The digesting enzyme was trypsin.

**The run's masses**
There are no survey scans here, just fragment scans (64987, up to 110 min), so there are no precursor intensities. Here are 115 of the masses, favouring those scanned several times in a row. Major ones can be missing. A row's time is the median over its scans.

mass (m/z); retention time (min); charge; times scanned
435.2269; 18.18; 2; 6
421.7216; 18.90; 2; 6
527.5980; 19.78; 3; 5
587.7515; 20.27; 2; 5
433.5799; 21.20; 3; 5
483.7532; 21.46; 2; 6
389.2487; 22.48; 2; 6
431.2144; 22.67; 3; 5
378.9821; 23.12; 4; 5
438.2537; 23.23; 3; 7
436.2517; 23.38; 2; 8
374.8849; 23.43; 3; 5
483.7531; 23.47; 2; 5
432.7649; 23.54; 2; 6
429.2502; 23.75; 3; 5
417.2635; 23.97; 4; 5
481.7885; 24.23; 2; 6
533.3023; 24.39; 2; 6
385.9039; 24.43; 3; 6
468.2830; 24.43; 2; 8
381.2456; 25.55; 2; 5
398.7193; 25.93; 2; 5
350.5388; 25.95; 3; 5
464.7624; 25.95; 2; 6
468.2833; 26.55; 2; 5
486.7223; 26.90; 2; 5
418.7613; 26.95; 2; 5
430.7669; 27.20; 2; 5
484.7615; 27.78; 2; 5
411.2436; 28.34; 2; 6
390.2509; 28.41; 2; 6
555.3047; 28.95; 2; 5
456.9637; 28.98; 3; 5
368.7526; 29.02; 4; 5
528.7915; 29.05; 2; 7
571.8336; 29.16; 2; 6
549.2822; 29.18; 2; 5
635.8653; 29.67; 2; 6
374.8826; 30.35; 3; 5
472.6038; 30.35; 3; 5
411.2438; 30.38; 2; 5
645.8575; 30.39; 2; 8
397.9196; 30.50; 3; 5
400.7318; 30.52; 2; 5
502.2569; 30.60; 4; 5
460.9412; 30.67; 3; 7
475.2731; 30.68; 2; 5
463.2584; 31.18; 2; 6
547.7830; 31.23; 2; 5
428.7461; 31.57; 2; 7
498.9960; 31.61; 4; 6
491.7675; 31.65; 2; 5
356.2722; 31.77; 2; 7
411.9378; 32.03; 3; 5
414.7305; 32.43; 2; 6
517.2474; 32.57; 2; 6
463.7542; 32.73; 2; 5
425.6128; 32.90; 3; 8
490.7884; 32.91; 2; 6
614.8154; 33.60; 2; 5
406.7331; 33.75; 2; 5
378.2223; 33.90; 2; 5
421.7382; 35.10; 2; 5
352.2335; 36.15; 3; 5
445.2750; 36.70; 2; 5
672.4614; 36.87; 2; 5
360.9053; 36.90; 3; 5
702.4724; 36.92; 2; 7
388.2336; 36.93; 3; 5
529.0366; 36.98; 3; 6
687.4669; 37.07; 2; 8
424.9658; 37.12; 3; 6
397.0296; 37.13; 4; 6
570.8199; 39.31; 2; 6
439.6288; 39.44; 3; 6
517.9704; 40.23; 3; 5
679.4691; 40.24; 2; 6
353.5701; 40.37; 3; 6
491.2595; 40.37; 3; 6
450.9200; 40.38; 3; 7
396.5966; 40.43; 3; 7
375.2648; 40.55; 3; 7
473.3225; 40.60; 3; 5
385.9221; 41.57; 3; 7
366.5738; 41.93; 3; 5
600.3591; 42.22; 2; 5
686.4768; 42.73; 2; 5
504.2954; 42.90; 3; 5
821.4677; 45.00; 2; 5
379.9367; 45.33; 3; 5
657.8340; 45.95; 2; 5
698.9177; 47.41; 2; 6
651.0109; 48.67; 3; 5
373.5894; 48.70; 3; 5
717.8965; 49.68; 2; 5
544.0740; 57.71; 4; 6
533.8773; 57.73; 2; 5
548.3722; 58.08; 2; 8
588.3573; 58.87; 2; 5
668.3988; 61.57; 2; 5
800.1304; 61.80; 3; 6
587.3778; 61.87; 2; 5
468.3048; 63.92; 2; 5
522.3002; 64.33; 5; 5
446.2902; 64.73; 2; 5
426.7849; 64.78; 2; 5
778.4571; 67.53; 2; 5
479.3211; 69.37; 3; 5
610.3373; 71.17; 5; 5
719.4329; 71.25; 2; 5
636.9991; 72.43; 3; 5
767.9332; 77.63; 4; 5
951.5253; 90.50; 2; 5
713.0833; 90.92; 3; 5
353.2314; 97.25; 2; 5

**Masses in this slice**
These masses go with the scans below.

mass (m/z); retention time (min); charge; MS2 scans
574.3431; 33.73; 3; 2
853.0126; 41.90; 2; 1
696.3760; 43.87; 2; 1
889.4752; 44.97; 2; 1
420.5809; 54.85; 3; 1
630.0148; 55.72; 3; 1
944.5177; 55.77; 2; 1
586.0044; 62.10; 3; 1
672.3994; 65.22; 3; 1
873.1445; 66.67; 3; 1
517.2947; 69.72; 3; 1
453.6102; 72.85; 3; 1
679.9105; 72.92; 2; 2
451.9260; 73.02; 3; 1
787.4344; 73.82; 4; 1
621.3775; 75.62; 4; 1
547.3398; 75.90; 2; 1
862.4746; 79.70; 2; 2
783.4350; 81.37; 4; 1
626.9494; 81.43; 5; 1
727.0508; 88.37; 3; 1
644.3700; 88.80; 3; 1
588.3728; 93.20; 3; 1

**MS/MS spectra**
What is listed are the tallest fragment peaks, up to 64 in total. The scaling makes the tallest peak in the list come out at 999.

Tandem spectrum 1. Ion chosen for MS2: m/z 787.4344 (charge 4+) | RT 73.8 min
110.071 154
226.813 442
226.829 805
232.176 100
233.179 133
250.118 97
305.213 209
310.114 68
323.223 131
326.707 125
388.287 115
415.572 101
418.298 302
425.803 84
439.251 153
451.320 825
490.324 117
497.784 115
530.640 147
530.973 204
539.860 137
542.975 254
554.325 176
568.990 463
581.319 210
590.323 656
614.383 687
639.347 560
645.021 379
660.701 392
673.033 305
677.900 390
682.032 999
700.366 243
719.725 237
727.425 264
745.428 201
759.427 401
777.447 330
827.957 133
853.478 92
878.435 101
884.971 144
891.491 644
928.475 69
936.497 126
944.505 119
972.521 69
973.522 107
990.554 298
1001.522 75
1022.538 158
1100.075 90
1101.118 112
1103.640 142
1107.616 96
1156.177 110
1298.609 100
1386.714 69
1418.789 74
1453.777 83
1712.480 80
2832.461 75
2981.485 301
Annotation:
- y(1) +K[TMTpro], 451.320
- y(2) +Y, 614.383
- y(3) +Y, 777.447
- y(4) +N, 891.491
- y(5) +V, 990.554
- y(6) +L, 1103.640
- b(1) +[TMTpro]-L, 418.298
- b(2)(2+) +K[TMTpro], 425.803
- b(3)(2+) +E, 490.324
- b(4)(2+) +V, 539.860
- b(6)(2+) +M[Oxidation]E, 677.900
- b(7)(2+) +Y, 759.427
- b(8)(2+) +H, 827.957
- b(9)(2+) +N, 884.971
- b(9)(3+), 590.323
- b(10)(3+) +F, 639.347
- b(11)(2+) +Q, 1022.538
- b(11)(3+), 682.032
- b(12)(3+) +L, 719.725
- y(5)-NH3, 973.522
- H immonium, 110.071
- intact tag, 305.213
Sequence: [TMTpro]-LK[TMTpro]EVM[Oxidation]EYHNFQLVNYYK[TMTpro]
Conf.: firm, 99%

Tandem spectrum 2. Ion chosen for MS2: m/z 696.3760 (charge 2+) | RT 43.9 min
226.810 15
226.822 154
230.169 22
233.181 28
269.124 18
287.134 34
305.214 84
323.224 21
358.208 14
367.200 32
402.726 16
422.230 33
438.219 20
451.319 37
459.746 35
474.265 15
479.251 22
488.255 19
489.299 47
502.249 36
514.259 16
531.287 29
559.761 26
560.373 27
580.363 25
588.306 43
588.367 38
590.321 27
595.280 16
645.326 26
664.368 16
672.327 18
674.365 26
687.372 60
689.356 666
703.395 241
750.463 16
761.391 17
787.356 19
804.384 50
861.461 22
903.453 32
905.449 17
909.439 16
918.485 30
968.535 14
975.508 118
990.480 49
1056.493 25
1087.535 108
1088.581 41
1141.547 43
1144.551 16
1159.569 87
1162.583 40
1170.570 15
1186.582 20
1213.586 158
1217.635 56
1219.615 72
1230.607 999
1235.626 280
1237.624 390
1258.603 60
Annotation:
- y(4), 474.265
- y(5) +G, 531.287
- y(6) +G, 588.306
- y(7) +T, 689.356
- y(8) +D, 804.384
- y(9) +V, 903.453
- y(10) +S, 990.480
- b(2) +[TMTpro]-PS, 489.299
- b(3) +V, 588.367
- b(4) +D, 703.395
- b(6) +TG, 861.461
- b(7) +G, 918.485
- b(8) +G, 975.508
- b(9) +L, 1088.581
- b(10) +E, 1217.635
- y(2)-NH3, 287.134
- y(5)-NH3, 514.259
- y(7)-NH3, 672.327
- y(8)-NH3, 787.356
- a(3), 560.373
- precursor-H2O(2+), 687.372
- intact tag, 305.214
Sequence: [TMTpro]-PSVDTGGGLER
Conf.: firm, 99%

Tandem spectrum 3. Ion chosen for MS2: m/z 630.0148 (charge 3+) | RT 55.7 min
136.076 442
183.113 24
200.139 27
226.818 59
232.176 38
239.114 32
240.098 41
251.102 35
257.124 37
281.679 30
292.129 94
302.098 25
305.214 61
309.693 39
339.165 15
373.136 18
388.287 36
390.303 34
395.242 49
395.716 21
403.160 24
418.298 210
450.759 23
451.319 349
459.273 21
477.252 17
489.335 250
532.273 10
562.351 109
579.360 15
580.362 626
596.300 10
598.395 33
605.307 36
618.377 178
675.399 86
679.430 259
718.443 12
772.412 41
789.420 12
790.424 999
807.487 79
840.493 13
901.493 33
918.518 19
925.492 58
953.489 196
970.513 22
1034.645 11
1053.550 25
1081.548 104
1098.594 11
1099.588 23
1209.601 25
Annotation:
- y(1) +K[TMTpro], 451.319
- y(2) +E, 580.362
- y(3) +V, 679.430
- y(4) +Q, 807.487
- b(1) +[TMTpro]-L, 418.298
- b(2) +A, 489.335
- b(3) +E, 618.377
- b(4) +G, 675.399
- b(5) +D, 790.424
- b(6) +Y, 953.489
- b(7) +Q, 1081.548
- b(8) +Q, 1209.601
- y(2)-H2O, 562.351
- y(2)-H2O(2+), 281.679
- y(4)-H2O(2+), 395.242
- y(5)-NH3, 918.518
- y(5)-H2O(2+), 459.273
- b(5)-H2O, 772.412
- a(1), 390.303
- a(6), 925.492
- a(7), 1053.550
- int(QQ), 257.124
- int(YQ), 292.129
- int(EGD), 302.098
- int(AEGD), 373.136
- Y immonium, 136.076
- intact tag, 305.214
Sequence: [TMTpro]-LAEGDYQQVEK[TMTpro]
Conf.: firm, 99%

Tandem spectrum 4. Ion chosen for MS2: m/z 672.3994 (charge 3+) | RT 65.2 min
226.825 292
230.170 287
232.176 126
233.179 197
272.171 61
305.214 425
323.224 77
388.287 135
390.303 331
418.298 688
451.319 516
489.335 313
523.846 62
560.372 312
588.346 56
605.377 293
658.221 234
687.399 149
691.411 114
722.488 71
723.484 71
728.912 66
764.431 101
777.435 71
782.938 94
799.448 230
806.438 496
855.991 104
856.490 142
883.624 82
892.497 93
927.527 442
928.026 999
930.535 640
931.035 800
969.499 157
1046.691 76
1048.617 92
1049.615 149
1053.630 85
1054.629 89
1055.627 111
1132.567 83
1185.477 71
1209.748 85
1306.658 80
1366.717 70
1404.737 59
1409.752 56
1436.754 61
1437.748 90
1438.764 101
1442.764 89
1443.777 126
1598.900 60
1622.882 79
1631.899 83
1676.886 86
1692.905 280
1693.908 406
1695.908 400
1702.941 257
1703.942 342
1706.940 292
Annotation:
- y(1) +K[TMTpro], 451.319
- y(2) +K[TMTpro], 883.624
- y(3) +Y, 1046.691
- y(3)(2+), 523.846
- y(4) +Y, 1209.748
- y(4)(2+), 605.377
- y(8)(2+), 799.448
- b(1) +[TMTpro]-I, 418.298
- b(2) +A, 489.335
- b(3) +A, 560.372
- b(4) +M, 691.411
- b(5) +D, 806.438
- b(6) +Y, 969.499
- b(7) +Y, 1132.567
- b(8)(2+) +K[TMTpro], 782.938
- a(1), 390.303
- intact tag, 305.214
Sequence: [TMTpro]-IAAMDYYK[TMTpro]K[TMTpro]
Conf.: firm, 99%

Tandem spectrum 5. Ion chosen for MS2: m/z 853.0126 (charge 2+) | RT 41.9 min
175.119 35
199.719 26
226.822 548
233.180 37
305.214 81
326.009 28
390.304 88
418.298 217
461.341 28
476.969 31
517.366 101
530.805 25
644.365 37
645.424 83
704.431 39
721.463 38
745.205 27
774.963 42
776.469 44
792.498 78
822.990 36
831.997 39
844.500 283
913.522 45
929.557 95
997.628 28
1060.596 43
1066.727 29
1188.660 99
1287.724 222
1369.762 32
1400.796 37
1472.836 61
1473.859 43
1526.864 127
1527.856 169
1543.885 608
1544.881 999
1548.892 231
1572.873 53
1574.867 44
Annotation:
- y(1) +R, 175.119
- y(3) +NK[TMTpro], 721.463
- y(4) +A, 792.498
- y(5) +H, 929.557
- y(6) +M, 1060.596
- y(6)(2+), 530.805
- y(7) +Q, 1188.660
- y(8) +V, 1287.724
- y(8)(2+), 644.365
- b(1) +[TMTpro]-I, 418.298
- b(2) +V, 517.366
- b(3) +Q, 645.424
- b(4) +M, 776.469
- b(5) +H, 913.522
- y(3)-NH3, 704.431
- a(1), 390.304
- precursor-NH3(2+), 844.500
- intact tag, 305.214
Sequence: [TMTpro]-IVQMHANK[TMTpro]R
Conf.: firm, 99%

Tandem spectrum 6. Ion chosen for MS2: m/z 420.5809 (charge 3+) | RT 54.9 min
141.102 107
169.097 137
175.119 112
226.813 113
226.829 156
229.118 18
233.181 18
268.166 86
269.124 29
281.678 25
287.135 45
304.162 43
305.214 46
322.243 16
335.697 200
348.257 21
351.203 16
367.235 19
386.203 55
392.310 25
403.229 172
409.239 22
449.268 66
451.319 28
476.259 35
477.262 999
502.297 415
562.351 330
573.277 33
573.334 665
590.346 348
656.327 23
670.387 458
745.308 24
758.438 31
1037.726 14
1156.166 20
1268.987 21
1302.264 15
Annotation:
- y(1) +R, 175.119
- y(2) +E, 304.162
- y(3) +V, 403.229
- y(4) +V, 502.297
- y(5) +A, 573.334
- y(6) +P, 670.387
- y(6)(2+), 335.697
- b(2) +[TMTpro]-DG, 477.262
- b(3) +I, 590.346
- b(5) +PA, 758.438
- y(2)-NH3, 287.135
- y(3)-NH3, 386.203
- a(2), 449.268
- a(3), 562.351
- int(PA-CO), 141.102
- int(PA), 169.097
- int(VE), 229.118
- int(GIP), 268.166
- int(PAVV), 367.235
- intact tag, 305.214
Sequence: [TMTpro]-DGIPAVVER
Conf.: firm, 99%

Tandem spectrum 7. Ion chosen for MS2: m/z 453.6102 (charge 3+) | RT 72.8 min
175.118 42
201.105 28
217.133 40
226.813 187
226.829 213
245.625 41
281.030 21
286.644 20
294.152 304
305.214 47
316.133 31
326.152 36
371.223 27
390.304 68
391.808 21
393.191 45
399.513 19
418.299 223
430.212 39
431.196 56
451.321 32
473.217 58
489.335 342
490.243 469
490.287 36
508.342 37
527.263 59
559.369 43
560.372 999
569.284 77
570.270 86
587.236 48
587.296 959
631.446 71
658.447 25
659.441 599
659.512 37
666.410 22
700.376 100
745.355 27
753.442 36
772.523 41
Annotation:
- y(1) +R, 175.118
- y(3) +MS, 393.191
- y(4) +P, 490.243
- y(4)(2+), 245.625
- y(5) +P, 587.296
- y(5)(2+), 294.152
- y(6) +I, 700.376
- b(1) +[TMTpro]-I, 418.299
- b(2) +A, 489.335
- b(3) +A, 560.372
- b(4) +V, 659.441
- b(5) +I, 772.523
- y(4)-NH3, 473.217
- y(5)-H2O, 569.284
- y(5)-NH3, 570.270
- a(1), 390.304
- a(4), 631.446
- int(PMS), 316.133
- int(PPM), 326.152
- intact tag, 305.214
Sequence: [TMTpro]-IAAVIPPMSR
Conf.: firm, 99%

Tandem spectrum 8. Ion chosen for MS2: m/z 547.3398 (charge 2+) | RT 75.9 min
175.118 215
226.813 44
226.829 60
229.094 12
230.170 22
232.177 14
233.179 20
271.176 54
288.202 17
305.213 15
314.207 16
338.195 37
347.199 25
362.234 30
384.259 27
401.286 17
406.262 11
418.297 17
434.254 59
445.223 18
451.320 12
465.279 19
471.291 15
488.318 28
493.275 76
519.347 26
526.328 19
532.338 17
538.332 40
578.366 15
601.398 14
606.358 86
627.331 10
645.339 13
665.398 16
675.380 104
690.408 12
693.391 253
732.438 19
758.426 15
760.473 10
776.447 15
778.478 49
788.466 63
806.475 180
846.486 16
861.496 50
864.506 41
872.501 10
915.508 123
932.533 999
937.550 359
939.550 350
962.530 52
Annotation:
- y(1) +R, 175.118
- y(2) +I, 288.202
- y(3) +L, 401.286
- y(4) +S, 488.318
- y(5) +L, 601.398
- y(6) +M, 732.438
- b(1) +[TMTpro]-G, 362.234
- b(2) +M, 493.275
- b(3) +L, 606.358
- b(4) +S, 693.391
- b(5) +L, 806.475
- y(2)-NH3, 271.176
- y(3)-NH3, 384.259
- y(4)-NH3, 471.291
- b(4)-H2O, 675.380
- b(5)-H2O, 788.466
- a(2), 465.279
- a(3), 578.366
- a(4), 665.398
- a(5), 778.478
- precursor-H2O(2+), 538.332
- int(LSL), 314.207
- intact tag, 305.213
Sequence: [TMTpro]-GMLSLIR
Conf.: firm, 99%

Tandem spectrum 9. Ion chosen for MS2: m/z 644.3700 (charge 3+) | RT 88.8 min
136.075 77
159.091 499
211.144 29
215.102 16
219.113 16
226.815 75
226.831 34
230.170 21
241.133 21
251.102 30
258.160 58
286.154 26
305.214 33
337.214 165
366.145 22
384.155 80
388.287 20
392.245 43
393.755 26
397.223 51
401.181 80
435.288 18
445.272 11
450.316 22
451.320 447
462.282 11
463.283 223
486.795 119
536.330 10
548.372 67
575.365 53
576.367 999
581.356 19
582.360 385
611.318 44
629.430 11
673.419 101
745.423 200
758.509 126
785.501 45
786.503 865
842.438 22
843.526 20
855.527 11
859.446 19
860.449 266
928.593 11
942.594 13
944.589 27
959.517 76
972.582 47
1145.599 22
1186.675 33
Annotation:
- y(1) +K[TMTpro], 451.320
- y(2) +M, 582.360
- y(3) +Y, 745.423
- y(4) +D, 860.449
- y(5) +V, 959.517
- y(6) +W, 1145.599
- b(1) +[TMTpro]-S, 392.245
- b(2) +A, 463.283
- b(3) +L, 576.367
- b(4) +P, 673.419
- b(5) +I, 786.503
- b(6) +W, 972.582
- b(8) +VD, 1186.675
- y(4)-H2O, 842.438
- b(2)-H2O, 445.272
- a(2), 435.288
- a(3), 548.372
- a(5), 758.509
- a(6), 944.589
- int(LP), 211.144
- int(VD), 215.102
- int(WV-CO), 258.160
- int(WV), 286.154
- int(PIW), 397.223
- int(WVD), 401.181
- int(PIWVD), 611.318
- Y immonium, 136.075
- W immonium, 159.091
- intact tag, 305.214
Sequence: [TMTpro]-SALPIWVDYMK[TMTpro]
Conf.: firm, 99%

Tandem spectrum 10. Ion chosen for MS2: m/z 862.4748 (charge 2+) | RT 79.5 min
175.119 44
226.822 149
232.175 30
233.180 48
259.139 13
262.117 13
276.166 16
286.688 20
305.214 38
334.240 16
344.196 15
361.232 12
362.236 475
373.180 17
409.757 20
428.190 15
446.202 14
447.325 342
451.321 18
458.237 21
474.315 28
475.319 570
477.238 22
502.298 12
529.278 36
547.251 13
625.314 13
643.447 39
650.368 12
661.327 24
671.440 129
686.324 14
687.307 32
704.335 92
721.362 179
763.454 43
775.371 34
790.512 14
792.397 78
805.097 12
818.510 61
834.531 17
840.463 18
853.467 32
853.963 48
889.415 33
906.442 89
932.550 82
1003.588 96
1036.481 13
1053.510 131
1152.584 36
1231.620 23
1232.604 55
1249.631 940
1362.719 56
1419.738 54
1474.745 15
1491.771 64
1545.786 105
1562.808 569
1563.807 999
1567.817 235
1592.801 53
Annotation:
- y(1) +R, 175.119
- y(2) +T, 276.166
- y(4) +SN, 477.238
- y(6) +PF, 721.362
- y(7) +A, 792.397
- y(8) +N, 906.442
- y(9) +F, 1053.510
- y(10) +V, 1152.584
- y(11) +P, 1249.631
- y(11)(2+), 625.314
- y(12) +I, 1362.719
- b(1) +[TMTpro]-G, 362.236
- b(2) +I, 475.319
- b(4) +PV, 671.440
- b(5) +F, 818.510
- b(6) +N, 932.550
- b(7) +A, 1003.588
- y(2)-NH3, 259.139
- y(3)-NH3, 373.180
- y(6)-NH3, 704.335
- y(7)-NH3, 775.371
- y(8)-NH3, 889.415
- y(9)-NH3, 1036.481
- y(11)-H2O, 1231.620
- y(11)-NH3, 1232.604
- a(1), 334.240
- a(2), 447.325
- a(4), 643.447
- a(5), 790.512
- precursor-H2O(2+), 853.467
- precursor-NH3(2+), 853.963
- int(FN), 262.117
- int(PVF), 344.196
- int(PFSN), 446.202
- int(PVFN), 458.237
- int(PVFNA), 529.278
- int(PFSNT), 547.251
- intact tag, 305.214
Sequence: [TMTpro]-GIPVFNAPFSNTR
Conf.: firm, 99%

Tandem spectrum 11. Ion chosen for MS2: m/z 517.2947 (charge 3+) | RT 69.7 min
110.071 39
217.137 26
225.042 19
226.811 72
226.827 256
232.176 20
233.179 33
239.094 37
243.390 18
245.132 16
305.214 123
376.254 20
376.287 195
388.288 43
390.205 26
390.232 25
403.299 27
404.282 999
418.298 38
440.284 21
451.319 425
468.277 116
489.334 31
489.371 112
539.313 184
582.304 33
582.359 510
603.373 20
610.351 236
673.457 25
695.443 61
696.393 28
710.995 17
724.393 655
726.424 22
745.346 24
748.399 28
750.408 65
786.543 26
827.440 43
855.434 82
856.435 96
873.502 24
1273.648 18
Annotation:
- y(1) +K[TMTpro], 451.319
- y(2) +M, 582.359
- y(3) +L, 695.443
- b(1) +[TMTpro]-Y, 468.277
- b(2) +A, 539.313
- b(3) +A, 610.351
- b(4) +N, 724.393
- b(5) +M, 855.434
- a(1), 440.284
- a(5), 827.440
- int(ML-CO), 217.137
- int(ML), 245.132
- intact tag, 305.214
Sequence: [TMTpro]-YAANMLMK[TMTpro]
Conf.: firm, 99%

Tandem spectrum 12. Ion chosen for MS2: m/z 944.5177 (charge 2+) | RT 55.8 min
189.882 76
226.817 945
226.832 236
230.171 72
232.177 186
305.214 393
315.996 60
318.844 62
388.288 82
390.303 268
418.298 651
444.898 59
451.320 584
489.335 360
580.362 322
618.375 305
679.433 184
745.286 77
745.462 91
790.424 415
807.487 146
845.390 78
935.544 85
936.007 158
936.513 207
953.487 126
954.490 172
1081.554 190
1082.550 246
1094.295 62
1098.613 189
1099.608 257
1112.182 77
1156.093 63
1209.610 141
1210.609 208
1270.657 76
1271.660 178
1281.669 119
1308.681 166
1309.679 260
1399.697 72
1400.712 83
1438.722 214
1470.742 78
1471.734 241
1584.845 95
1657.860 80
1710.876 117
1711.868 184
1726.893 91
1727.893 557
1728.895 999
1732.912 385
The same neutral mass as scan 3, in a different charge state and at about the same time. Recurring here: that scan's b(5), b(6), b(7), b(8), y(1), y(2), y(3) and y(4).
Annotation:
- y(1) +K[TMTpro], 451.320
- y(2) +E, 580.362
- y(3) +V, 679.433
- y(4) +Q, 807.487
- y(5) +Q, 935.544
- y(6) +Y, 1098.613
- y(8) +GD, 1270.657
- y(9) +E, 1399.697
- y(10) +A, 1470.742
- b(1) +[TMTpro]-L, 418.298
- b(2) +A, 489.335
- b(3) +E, 618.375
- b(5) +GD, 790.424
- b(6) +Y, 953.487
- b(7) +Q, 1081.554
- b(8) +Q, 1209.610
- b(9) +V, 1308.681
- a(1), 390.303
- precursor-NH3(2+), 936.007
- intact tag, 305.214
- precursor-NH3(2+) M+1, 936.513
- b(7) M+1, 1082.550
- y(6) M+1, 1099.608
- b(8) M+1, 1210.609
- b(9) M+1, 1309.679
- y(9) M+1, 1400.712
Sequence: [TMTpro]-LAEGDYQQVEK[TMTpro]
Conf.: firm, 99%

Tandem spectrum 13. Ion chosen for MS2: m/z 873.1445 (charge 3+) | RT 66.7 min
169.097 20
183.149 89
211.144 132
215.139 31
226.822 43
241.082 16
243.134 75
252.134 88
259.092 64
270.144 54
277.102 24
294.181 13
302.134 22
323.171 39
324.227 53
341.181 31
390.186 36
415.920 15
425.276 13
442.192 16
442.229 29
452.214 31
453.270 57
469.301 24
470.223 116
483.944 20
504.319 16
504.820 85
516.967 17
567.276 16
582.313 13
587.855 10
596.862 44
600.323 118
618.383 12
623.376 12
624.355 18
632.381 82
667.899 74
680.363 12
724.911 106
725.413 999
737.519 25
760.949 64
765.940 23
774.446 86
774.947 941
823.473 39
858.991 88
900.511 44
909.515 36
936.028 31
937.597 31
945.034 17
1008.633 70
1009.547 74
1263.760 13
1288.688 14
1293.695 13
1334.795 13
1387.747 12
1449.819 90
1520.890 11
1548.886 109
Annotation:
- y(2) +EE, 277.102
- y(3) +I, 390.186
- y(5) +PI, 600.323
- b(1) +[TMTpro]-K[TMTpro], 737.519
- b(3) +AE, 937.597
- b(3)(2+), 469.301
- b(4) +A, 1008.633
- b(4)(2+), 504.820
- b(6)(2+) +PS, 596.862
- b(7) +A, 1263.760
- b(7)(2+), 632.381
- b(8) +A, 1334.795
- b(8)(2+), 667.899
- b(9) +D, 1449.819
- b(9)(2+), 725.413
- b(10) +V, 1548.886
- b(10)(2+), 774.947
- b(11)(2+) +P, 823.473
- b(12)(2+) +A, 858.991
- b(13)(2+) +T, 909.515
- b(14)(2+) +A, 945.034
- b(15)(2+) +E, 1009.547
- y(2)-H2O, 259.092
- y(5)-H2O, 582.313
- b(6)-H2O(2+), 587.855
- b(7)-H2O(2+), 623.376
- b(10)-H2O(2+), 765.940
- b(13)-H2O(2+), 900.511
- b(14)-H2O(2+), 936.028
- a(10), 1520.890
- int(AP), 169.097
- int(PI-CO), 183.149
- int(PI), 211.144
- int(IE-CO), 215.139
- int(IE), 243.134
- int(PAT-H2O), 252.134
- int(PAT), 270.144
- int(TAE), 302.134
- int(PII), 324.227
- int(PATA), 341.181
- int(PSAAD), 442.192
- int(EPII), 453.270
- int(PATAE), 470.223
- int(PATAEP), 567.276
Sequence: [TMTpro]-K[TMTpro]AEAPSAADVPATAEPIIEE
Conf.: firm, 99%

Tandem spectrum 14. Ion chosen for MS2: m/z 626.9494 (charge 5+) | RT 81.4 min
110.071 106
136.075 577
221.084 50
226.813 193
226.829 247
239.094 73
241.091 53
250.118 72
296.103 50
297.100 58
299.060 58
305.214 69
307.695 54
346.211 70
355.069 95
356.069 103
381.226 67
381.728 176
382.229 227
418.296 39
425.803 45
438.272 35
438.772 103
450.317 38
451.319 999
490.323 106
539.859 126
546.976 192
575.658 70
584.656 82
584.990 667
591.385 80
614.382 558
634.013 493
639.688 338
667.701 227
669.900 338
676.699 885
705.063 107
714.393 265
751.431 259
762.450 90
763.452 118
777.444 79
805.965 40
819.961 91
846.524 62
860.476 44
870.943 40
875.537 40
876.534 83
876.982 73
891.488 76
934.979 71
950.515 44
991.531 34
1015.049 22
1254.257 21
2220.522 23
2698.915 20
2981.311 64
Compared with scan 1, the neutral mass is about 16.00 Da lighter. The peaks in common include scan 1's b(1), b(2)(2+), b(3)(2+), b(4)(2+), y(1), y(2), y(3) and y(4). Shifted by that mass, divided by the ion's charge: scan 1's b(6)(2+) to 669.900, b(7)(2+) to 751.431, b(8)(2+) to 819.961, b(9)(2+) to 876.982, b(9)(3+) to 584.990.
Annotation:
- y(1) +K[TMTpro], 451.319
- y(2) +Y, 614.382
- y(2)(2+), 307.695
- y(3) +Y, 777.444
- y(4) +N, 891.488
- b(1) +[TMTpro]-L, 418.296
- b(2)(2+) +K[TMTpro], 425.803
- b(3)(2+) +E, 490.323
- b(4)(2+) +V, 539.859
- b(6)(2+) +ME, 669.900
- b(7)(2+) +Y, 751.431
- b(8)(2+) +H, 819.961
- b(8)(3+), 546.976
- b(9)(2+) +N, 876.982
- b(9)(3+), 584.990
- b(10)(2+) +F, 950.515
- b(10)(3+), 634.013
- b(11)(3+) +Q, 676.699
- b(12)(3+) +L, 714.393
- H immonium, 110.071
- Y immonium, 136.075
- intact tag, 305.214
Sequence: [TMTpro]-LK[TMTpro]EVMEYHNFQLVNYYK[TMTpro]
Conf.: firm, 99%

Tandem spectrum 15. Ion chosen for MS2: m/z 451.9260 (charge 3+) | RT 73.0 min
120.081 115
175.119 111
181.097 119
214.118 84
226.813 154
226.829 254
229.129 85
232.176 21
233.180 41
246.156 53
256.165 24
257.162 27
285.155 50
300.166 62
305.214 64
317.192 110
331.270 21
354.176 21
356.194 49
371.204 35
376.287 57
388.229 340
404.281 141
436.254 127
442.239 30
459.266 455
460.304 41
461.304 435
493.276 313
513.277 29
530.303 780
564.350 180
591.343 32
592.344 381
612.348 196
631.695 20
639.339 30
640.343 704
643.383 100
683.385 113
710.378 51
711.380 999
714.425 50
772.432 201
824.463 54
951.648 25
Annotation:
- y(1) +R, 175.119
- y(2) +A, 246.156
- y(3) +A, 317.192
- y(4) +A, 388.229
- y(5) +A, 459.266
- y(6) +A, 530.303
- y(7) +I, 643.383
- y(8) +A, 714.425
- b(1) +[TMTpro]-M, 436.254
- b(2) +G, 493.276
- b(3) +F, 640.343
- b(4) +A, 711.380
- b(5) +I, 824.463
- y(2)-NH3, 229.129
- y(3)-NH3, 300.166
- y(4)-NH3, 371.204
- y(5)-NH3, 442.239
- y(6)-NH3, 513.277
- a(3), 612.348
- a(4), 683.385
- int(AAA), 214.118
- int(AIA), 256.165
- int(AAAA), 285.155
- F immonium, 120.081
- intact tag, 305.214
Sequence: [TMTpro]-MGFAIAAAAAR
Conf.: firm, 99%

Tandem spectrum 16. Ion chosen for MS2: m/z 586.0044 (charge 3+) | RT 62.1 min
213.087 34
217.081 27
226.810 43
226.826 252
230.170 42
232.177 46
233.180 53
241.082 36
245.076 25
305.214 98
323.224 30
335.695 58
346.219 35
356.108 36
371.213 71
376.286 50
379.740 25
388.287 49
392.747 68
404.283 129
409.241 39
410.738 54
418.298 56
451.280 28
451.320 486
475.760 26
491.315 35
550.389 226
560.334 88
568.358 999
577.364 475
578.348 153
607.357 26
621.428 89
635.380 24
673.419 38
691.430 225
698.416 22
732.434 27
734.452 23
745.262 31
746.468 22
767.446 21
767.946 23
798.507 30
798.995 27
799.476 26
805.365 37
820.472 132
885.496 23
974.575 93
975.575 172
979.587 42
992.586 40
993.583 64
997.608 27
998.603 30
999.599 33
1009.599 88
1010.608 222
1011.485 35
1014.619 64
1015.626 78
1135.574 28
Annotation:
- y(1) +K[TMTpro], 451.320
- y(2) +V, 550.389
- y(3) +A, 621.428
- b(1) +[TMTpro]-V, 404.283
- b(2) +S, 491.315
- b(3) +S, 578.348
- b(4) +L, 691.430
- b(5) +E, 820.472
- b(8) +EDA, 1135.574
- b(3)-H2O, 560.334
- b(4)-H2O, 673.419
- a(1), 376.286
- intact tag, 305.214
Sequence: [TMTpro]-VSSLEEDAAVK[TMTpro]
Conf.: firm, 99%

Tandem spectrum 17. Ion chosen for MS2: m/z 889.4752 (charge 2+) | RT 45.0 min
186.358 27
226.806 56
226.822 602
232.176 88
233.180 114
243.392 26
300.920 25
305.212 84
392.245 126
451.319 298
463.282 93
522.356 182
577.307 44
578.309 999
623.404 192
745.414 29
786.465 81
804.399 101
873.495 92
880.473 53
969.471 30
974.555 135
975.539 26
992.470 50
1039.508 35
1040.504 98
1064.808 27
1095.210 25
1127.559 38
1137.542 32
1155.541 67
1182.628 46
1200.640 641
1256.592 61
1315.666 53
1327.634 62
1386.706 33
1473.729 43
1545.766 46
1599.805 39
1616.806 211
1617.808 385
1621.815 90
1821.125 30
Annotation:
- y(1) +K[TMTpro], 451.319
- y(2) +A, 522.356
- y(3) +T, 623.404
- y(4) +Y, 786.465
- y(5) +S, 873.495
- y(6) +T, 974.555
- y(8) +PE, 1200.640
- y(9) +D, 1315.666
- y(10) +A, 1386.706
- b(1) +[TMTpro]-S, 392.245
- b(2) +A, 463.282
- b(3) +D, 578.309
- b(5) +PE, 804.399
- b(8) +TSY, 1155.541
- b(9) +T, 1256.592
- b(10) +A, 1327.634
- y(8)-H2O, 1182.628
- b(8)-H2O, 1137.542
- precursor-H2O(2+), 880.473
- intact tag, 305.212
Sequence: [TMTpro]-SADPETSYTAK[TMTpro]
Conf.: firm, 99%

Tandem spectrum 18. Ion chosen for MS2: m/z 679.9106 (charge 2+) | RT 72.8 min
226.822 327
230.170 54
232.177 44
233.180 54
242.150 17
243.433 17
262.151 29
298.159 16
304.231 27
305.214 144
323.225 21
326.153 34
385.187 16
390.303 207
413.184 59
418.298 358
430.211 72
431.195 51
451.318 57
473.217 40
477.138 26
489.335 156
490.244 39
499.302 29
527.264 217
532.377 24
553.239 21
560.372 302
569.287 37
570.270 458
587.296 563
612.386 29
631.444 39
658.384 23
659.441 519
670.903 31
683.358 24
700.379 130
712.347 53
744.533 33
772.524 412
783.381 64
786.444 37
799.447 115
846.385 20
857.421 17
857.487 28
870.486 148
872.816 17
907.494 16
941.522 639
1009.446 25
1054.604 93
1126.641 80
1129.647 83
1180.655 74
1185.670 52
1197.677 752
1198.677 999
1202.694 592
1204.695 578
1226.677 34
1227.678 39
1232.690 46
Same neutral mass as scan 7, in a different charge state and at about the same time. Recurring here: scan 7's b(1), b(2), b(3), b(4), b(5), y(4), y(5) and y(6).
Annotation:
- y(2) +SR, 262.151
- y(4) +PM, 490.244
- y(5) +P, 587.296
- y(6) +I, 700.379
- y(7) +V, 799.447
- y(8) +A, 870.486
- y(9) +A, 941.522
- b(1) +[TMTpro]-I, 418.298
- b(2) +A, 489.335
- b(3) +A, 560.372
- b(4) +V, 659.441
- b(5) +I, 772.524
- y(4)-NH3, 473.217
- y(5)-H2O, 569.287
- y(5)-NH3, 570.270
- y(6)-NH3, 683.358
- a(1), 390.303
- a(3), 532.377
- a(4), 631.444
- a(5), 744.533
- precursor-H2O(2+), 670.903
- int(AAV), 242.150
- int(PPM), 326.153
- int(PPMS), 413.184
- intact tag, 305.214
Sequence: [TMTpro]-IAAVIPPMSR
Conf.: firm, 99%

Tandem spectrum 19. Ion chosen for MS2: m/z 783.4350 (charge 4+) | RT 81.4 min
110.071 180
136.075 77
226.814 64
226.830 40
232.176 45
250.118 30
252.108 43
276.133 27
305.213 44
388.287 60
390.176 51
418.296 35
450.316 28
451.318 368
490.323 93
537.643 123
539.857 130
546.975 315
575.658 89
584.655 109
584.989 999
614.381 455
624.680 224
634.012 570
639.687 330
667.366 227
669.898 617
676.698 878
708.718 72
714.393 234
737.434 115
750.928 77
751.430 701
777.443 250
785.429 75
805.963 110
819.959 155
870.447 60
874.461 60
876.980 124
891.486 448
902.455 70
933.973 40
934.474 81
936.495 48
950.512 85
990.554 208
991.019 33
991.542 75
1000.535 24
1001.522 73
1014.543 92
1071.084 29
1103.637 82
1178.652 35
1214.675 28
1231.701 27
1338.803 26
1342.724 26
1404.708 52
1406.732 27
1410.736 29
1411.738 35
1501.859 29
Same neutral mass as scan 14, at another charge and at about the same time. Recurring here: that scan's b(10)(2+), b(10)(3+), b(11)(3+), b(12)(3+), y(1), y(2), y(3) and y(4).
Annotation:
- y(1) +K[TMTpro], 451.318
- y(2) +Y, 614.381
- y(3) +Y, 777.443
- y(4) +N, 891.486
- y(5) +V, 990.554
- y(6) +L, 1103.637
- y(7) +Q, 1231.701
- b(1) +[TMTpro]-L, 418.296
- b(3)(2+) +K[TMTpro]E, 490.323
- b(4)(2+) +V, 539.857
- b(6)(2+) +ME, 669.898
- b(7) +Y, 1501.859
- b(7)(2+), 751.430
- b(8)(2+) +H, 819.959
- b(8)(3+), 546.975
- b(9)(2+) +N, 876.980
- b(9)(3+), 584.989
- b(10)(2+) +F, 950.512
- b(10)(3+), 634.012
- b(11)(2+) +Q, 1014.543
- b(11)(3+), 676.698
- b(12)(2+) +L, 1071.084
- b(12)(3+), 714.393
- b(14)(3+) +VN, 785.429
- y(4)-NH3, 874.461
- y(7)-NH3, 1214.675
- int(HN), 252.108
- int(FQ), 276.133
- int(NFQ), 390.176
- H immonium, 110.071
- Y immonium, 136.075
- intact tag, 305.213
Sequence: [TMTpro]-LK[TMTpro]EVMEYHNFQLVNYYK[TMTpro]
Conf.: firm, 99%

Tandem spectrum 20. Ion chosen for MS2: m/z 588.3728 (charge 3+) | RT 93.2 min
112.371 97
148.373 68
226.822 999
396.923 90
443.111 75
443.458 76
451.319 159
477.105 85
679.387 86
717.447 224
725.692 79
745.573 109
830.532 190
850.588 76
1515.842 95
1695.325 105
Annotation: -
Sequence: no reliable match

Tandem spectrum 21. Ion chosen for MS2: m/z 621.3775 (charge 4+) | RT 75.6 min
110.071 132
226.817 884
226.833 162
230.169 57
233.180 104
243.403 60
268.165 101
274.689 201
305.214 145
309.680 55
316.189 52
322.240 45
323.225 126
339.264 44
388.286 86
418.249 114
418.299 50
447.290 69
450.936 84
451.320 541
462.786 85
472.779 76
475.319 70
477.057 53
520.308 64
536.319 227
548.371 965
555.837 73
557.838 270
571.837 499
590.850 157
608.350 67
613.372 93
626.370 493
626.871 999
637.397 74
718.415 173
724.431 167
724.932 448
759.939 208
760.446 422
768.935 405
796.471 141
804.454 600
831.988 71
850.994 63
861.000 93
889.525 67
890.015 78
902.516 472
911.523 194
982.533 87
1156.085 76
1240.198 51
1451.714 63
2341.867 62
Annotation:
- y(1) +K[TMTpro], 451.320
- y(2) +P, 548.371
- y(2)(2+), 274.689
- b(2) +[TMTpro]-GI, 475.319
- b(11)(2+), 718.415
- b(12)(2+) +T, 768.935
- b(13)(2+) +A, 804.454
- b(14)(2+) +I, 861.000
- b(15)(2+) +T, 911.523
- b(12)-H2O(2+), 759.939
- b(15)-H2O(2+), 902.516
- intact tag, 305.214
Sequence: [TMTpro]-GIVTFSRPTTATAITIPK[TMTpro]
Conf.: good, 90%

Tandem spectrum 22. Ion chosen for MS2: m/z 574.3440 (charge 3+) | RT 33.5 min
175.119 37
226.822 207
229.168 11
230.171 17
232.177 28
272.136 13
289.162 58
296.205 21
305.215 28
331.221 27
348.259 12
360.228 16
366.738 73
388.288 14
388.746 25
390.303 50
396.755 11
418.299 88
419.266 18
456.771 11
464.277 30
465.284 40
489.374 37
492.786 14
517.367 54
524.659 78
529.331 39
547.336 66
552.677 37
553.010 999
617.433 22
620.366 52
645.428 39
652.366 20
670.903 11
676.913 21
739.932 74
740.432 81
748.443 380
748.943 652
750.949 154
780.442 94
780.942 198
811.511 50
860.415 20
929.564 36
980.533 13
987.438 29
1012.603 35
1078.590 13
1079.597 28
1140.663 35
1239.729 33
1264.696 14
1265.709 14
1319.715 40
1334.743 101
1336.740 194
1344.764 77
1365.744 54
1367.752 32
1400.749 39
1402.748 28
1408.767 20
Compared with scan 5, this peptide measures about 16.00 Da heavier. Recurring here: that scan's b(1), b(2), b(3), y(1) and y(5). Moved by the same mass, divided by the ion's charge: that scan's y(8)(2+) to 652.366.
Annotation:
- y(1) +R, 175.119
- y(4)(2+) +ANK[TMTpro], 396.755
- y(5) +H, 929.564
- y(5)(2+), 465.284
- y(8)(2+) +VQM[Oxidation], 652.366
- b(1) +[TMTpro]-I, 418.299
- b(2) +V, 517.367
- b(3) +Q, 645.428
- y(5)-NH3(2+), 456.771
- y(6)-CH4SO, 1012.603
- y(7)-CH4SO, 1140.663
- y(8)-CH4SO, 1239.729
- y(8)-CH4SO(2+), 620.366
- a(1), 390.303
- a(2), 489.374
- a(3), 617.433
- precursor-CH4SO(3+), 553.010
- intact tag, 305.215
Sequence: [TMTpro]-IVQM[Oxidation]HANK[TMTpro]R
Conf.: fair, 80%
Alternative assignments: [TMTpro]-IVQM[Oxidation]HAK[TMTpro]NR [speculative, 10%]

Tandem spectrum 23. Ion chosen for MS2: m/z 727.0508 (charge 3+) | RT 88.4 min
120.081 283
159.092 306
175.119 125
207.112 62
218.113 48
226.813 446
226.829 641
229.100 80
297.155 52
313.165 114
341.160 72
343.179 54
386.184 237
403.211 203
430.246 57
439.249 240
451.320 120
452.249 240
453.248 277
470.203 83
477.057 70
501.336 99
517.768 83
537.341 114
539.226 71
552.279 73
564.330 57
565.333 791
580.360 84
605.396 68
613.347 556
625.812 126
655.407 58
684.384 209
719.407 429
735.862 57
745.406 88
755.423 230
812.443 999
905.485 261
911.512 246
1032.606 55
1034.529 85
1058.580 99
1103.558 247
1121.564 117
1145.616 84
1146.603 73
Annotation:
- y(1) +R, 175.119
- y(3) +PM, 403.211
- y(5) +PI, 613.347
- y(6) +A, 684.384
- y(7) +A, 755.423
- y(8) +G, 812.443
- y(9) +V, 911.512
- y(10) +F, 1058.580
- y(11) +S, 1145.616
- b(1) +[TMTpro]-M[Oxidation], 452.249
- b(2) +L, 565.333
- b(4) +PG, 719.407
- b(5) +W, 905.485
- b(6) +E, 1034.529
- b(7) +S, 1121.564
- y(3)-NH3, 386.184
- b(2)-CH4SO, 501.336
- b(4)-CH4SO, 655.407
- b(7)-H2O, 1103.558
- a(2), 537.341
- int(PM), 229.100
- int(GAAP), 297.155
- int(PGW), 341.160
- int(PGWE), 470.203
- F immonium, 120.081
- W immonium, 159.092
Sequence: [TMTpro]-M[Oxidation]LPGWESFVGAAPIPMR
Conf.: firm, 99%

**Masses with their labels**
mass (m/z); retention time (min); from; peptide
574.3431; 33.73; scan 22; [TMTpro]-IVQM[Oxidation]HANK[TMTpro]R (uncertain)
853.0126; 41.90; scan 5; [TMTpro]-IVQMHANK[TMTpro]R
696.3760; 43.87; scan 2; [TMTpro]-PSVDTGGGLER
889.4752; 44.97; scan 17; [TMTpro]-SADPETSYTAK[TMTpro]
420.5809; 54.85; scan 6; [TMTpro]-DGIPAVVER
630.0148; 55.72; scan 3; [TMTpro]-LAEGDYQQVEK[TMTpro]
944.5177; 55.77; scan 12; [TMTpro]-LAEGDYQQVEK[TMTpro]
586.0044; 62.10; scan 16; [TMTpro]-VSSLEEDAAVK[TMTpro]
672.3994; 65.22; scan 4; [TMTpro]-IAAMDYYK[TMTpro]K[TMTpro]
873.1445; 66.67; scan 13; [TMTpro]-K[TMTpro]AEAPSAADVPATAEPIIEE
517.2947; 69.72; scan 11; [TMTpro]-YAANMLMK[TMTpro]
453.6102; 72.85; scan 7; [TMTpro]-IAAVIPPMSR
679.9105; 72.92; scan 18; [TMTpro]-IAAVIPPMSR
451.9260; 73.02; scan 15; [TMTpro]-MGFAIAAAAAR
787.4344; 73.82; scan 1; [TMTpro]-LK[TMTpro]EVM[Oxidation]EYHNFQLVNYYK[TMTpro]
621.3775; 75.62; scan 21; [TMTpro]-GIVTFSRPTTATAITIPK[TMTpro]
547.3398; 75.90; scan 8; [TMTpro]-GMLSLIR
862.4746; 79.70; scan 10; [TMTpro]-GIPVFNAPFSNTR
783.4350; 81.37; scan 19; [TMTpro]-LK[TMTpro]EVMEYHNFQLVNYYK[TMTpro]
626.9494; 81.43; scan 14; [TMTpro]-LK[TMTpro]EVMEYHNFQLVNYYK[TMTpro]
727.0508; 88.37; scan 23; [TMTpro]-M[Oxidation]LPGWESFVGAAPIPMR
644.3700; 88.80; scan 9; [TMTpro]-SALPIWVDYMK[TMTpro]
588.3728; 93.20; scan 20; unknown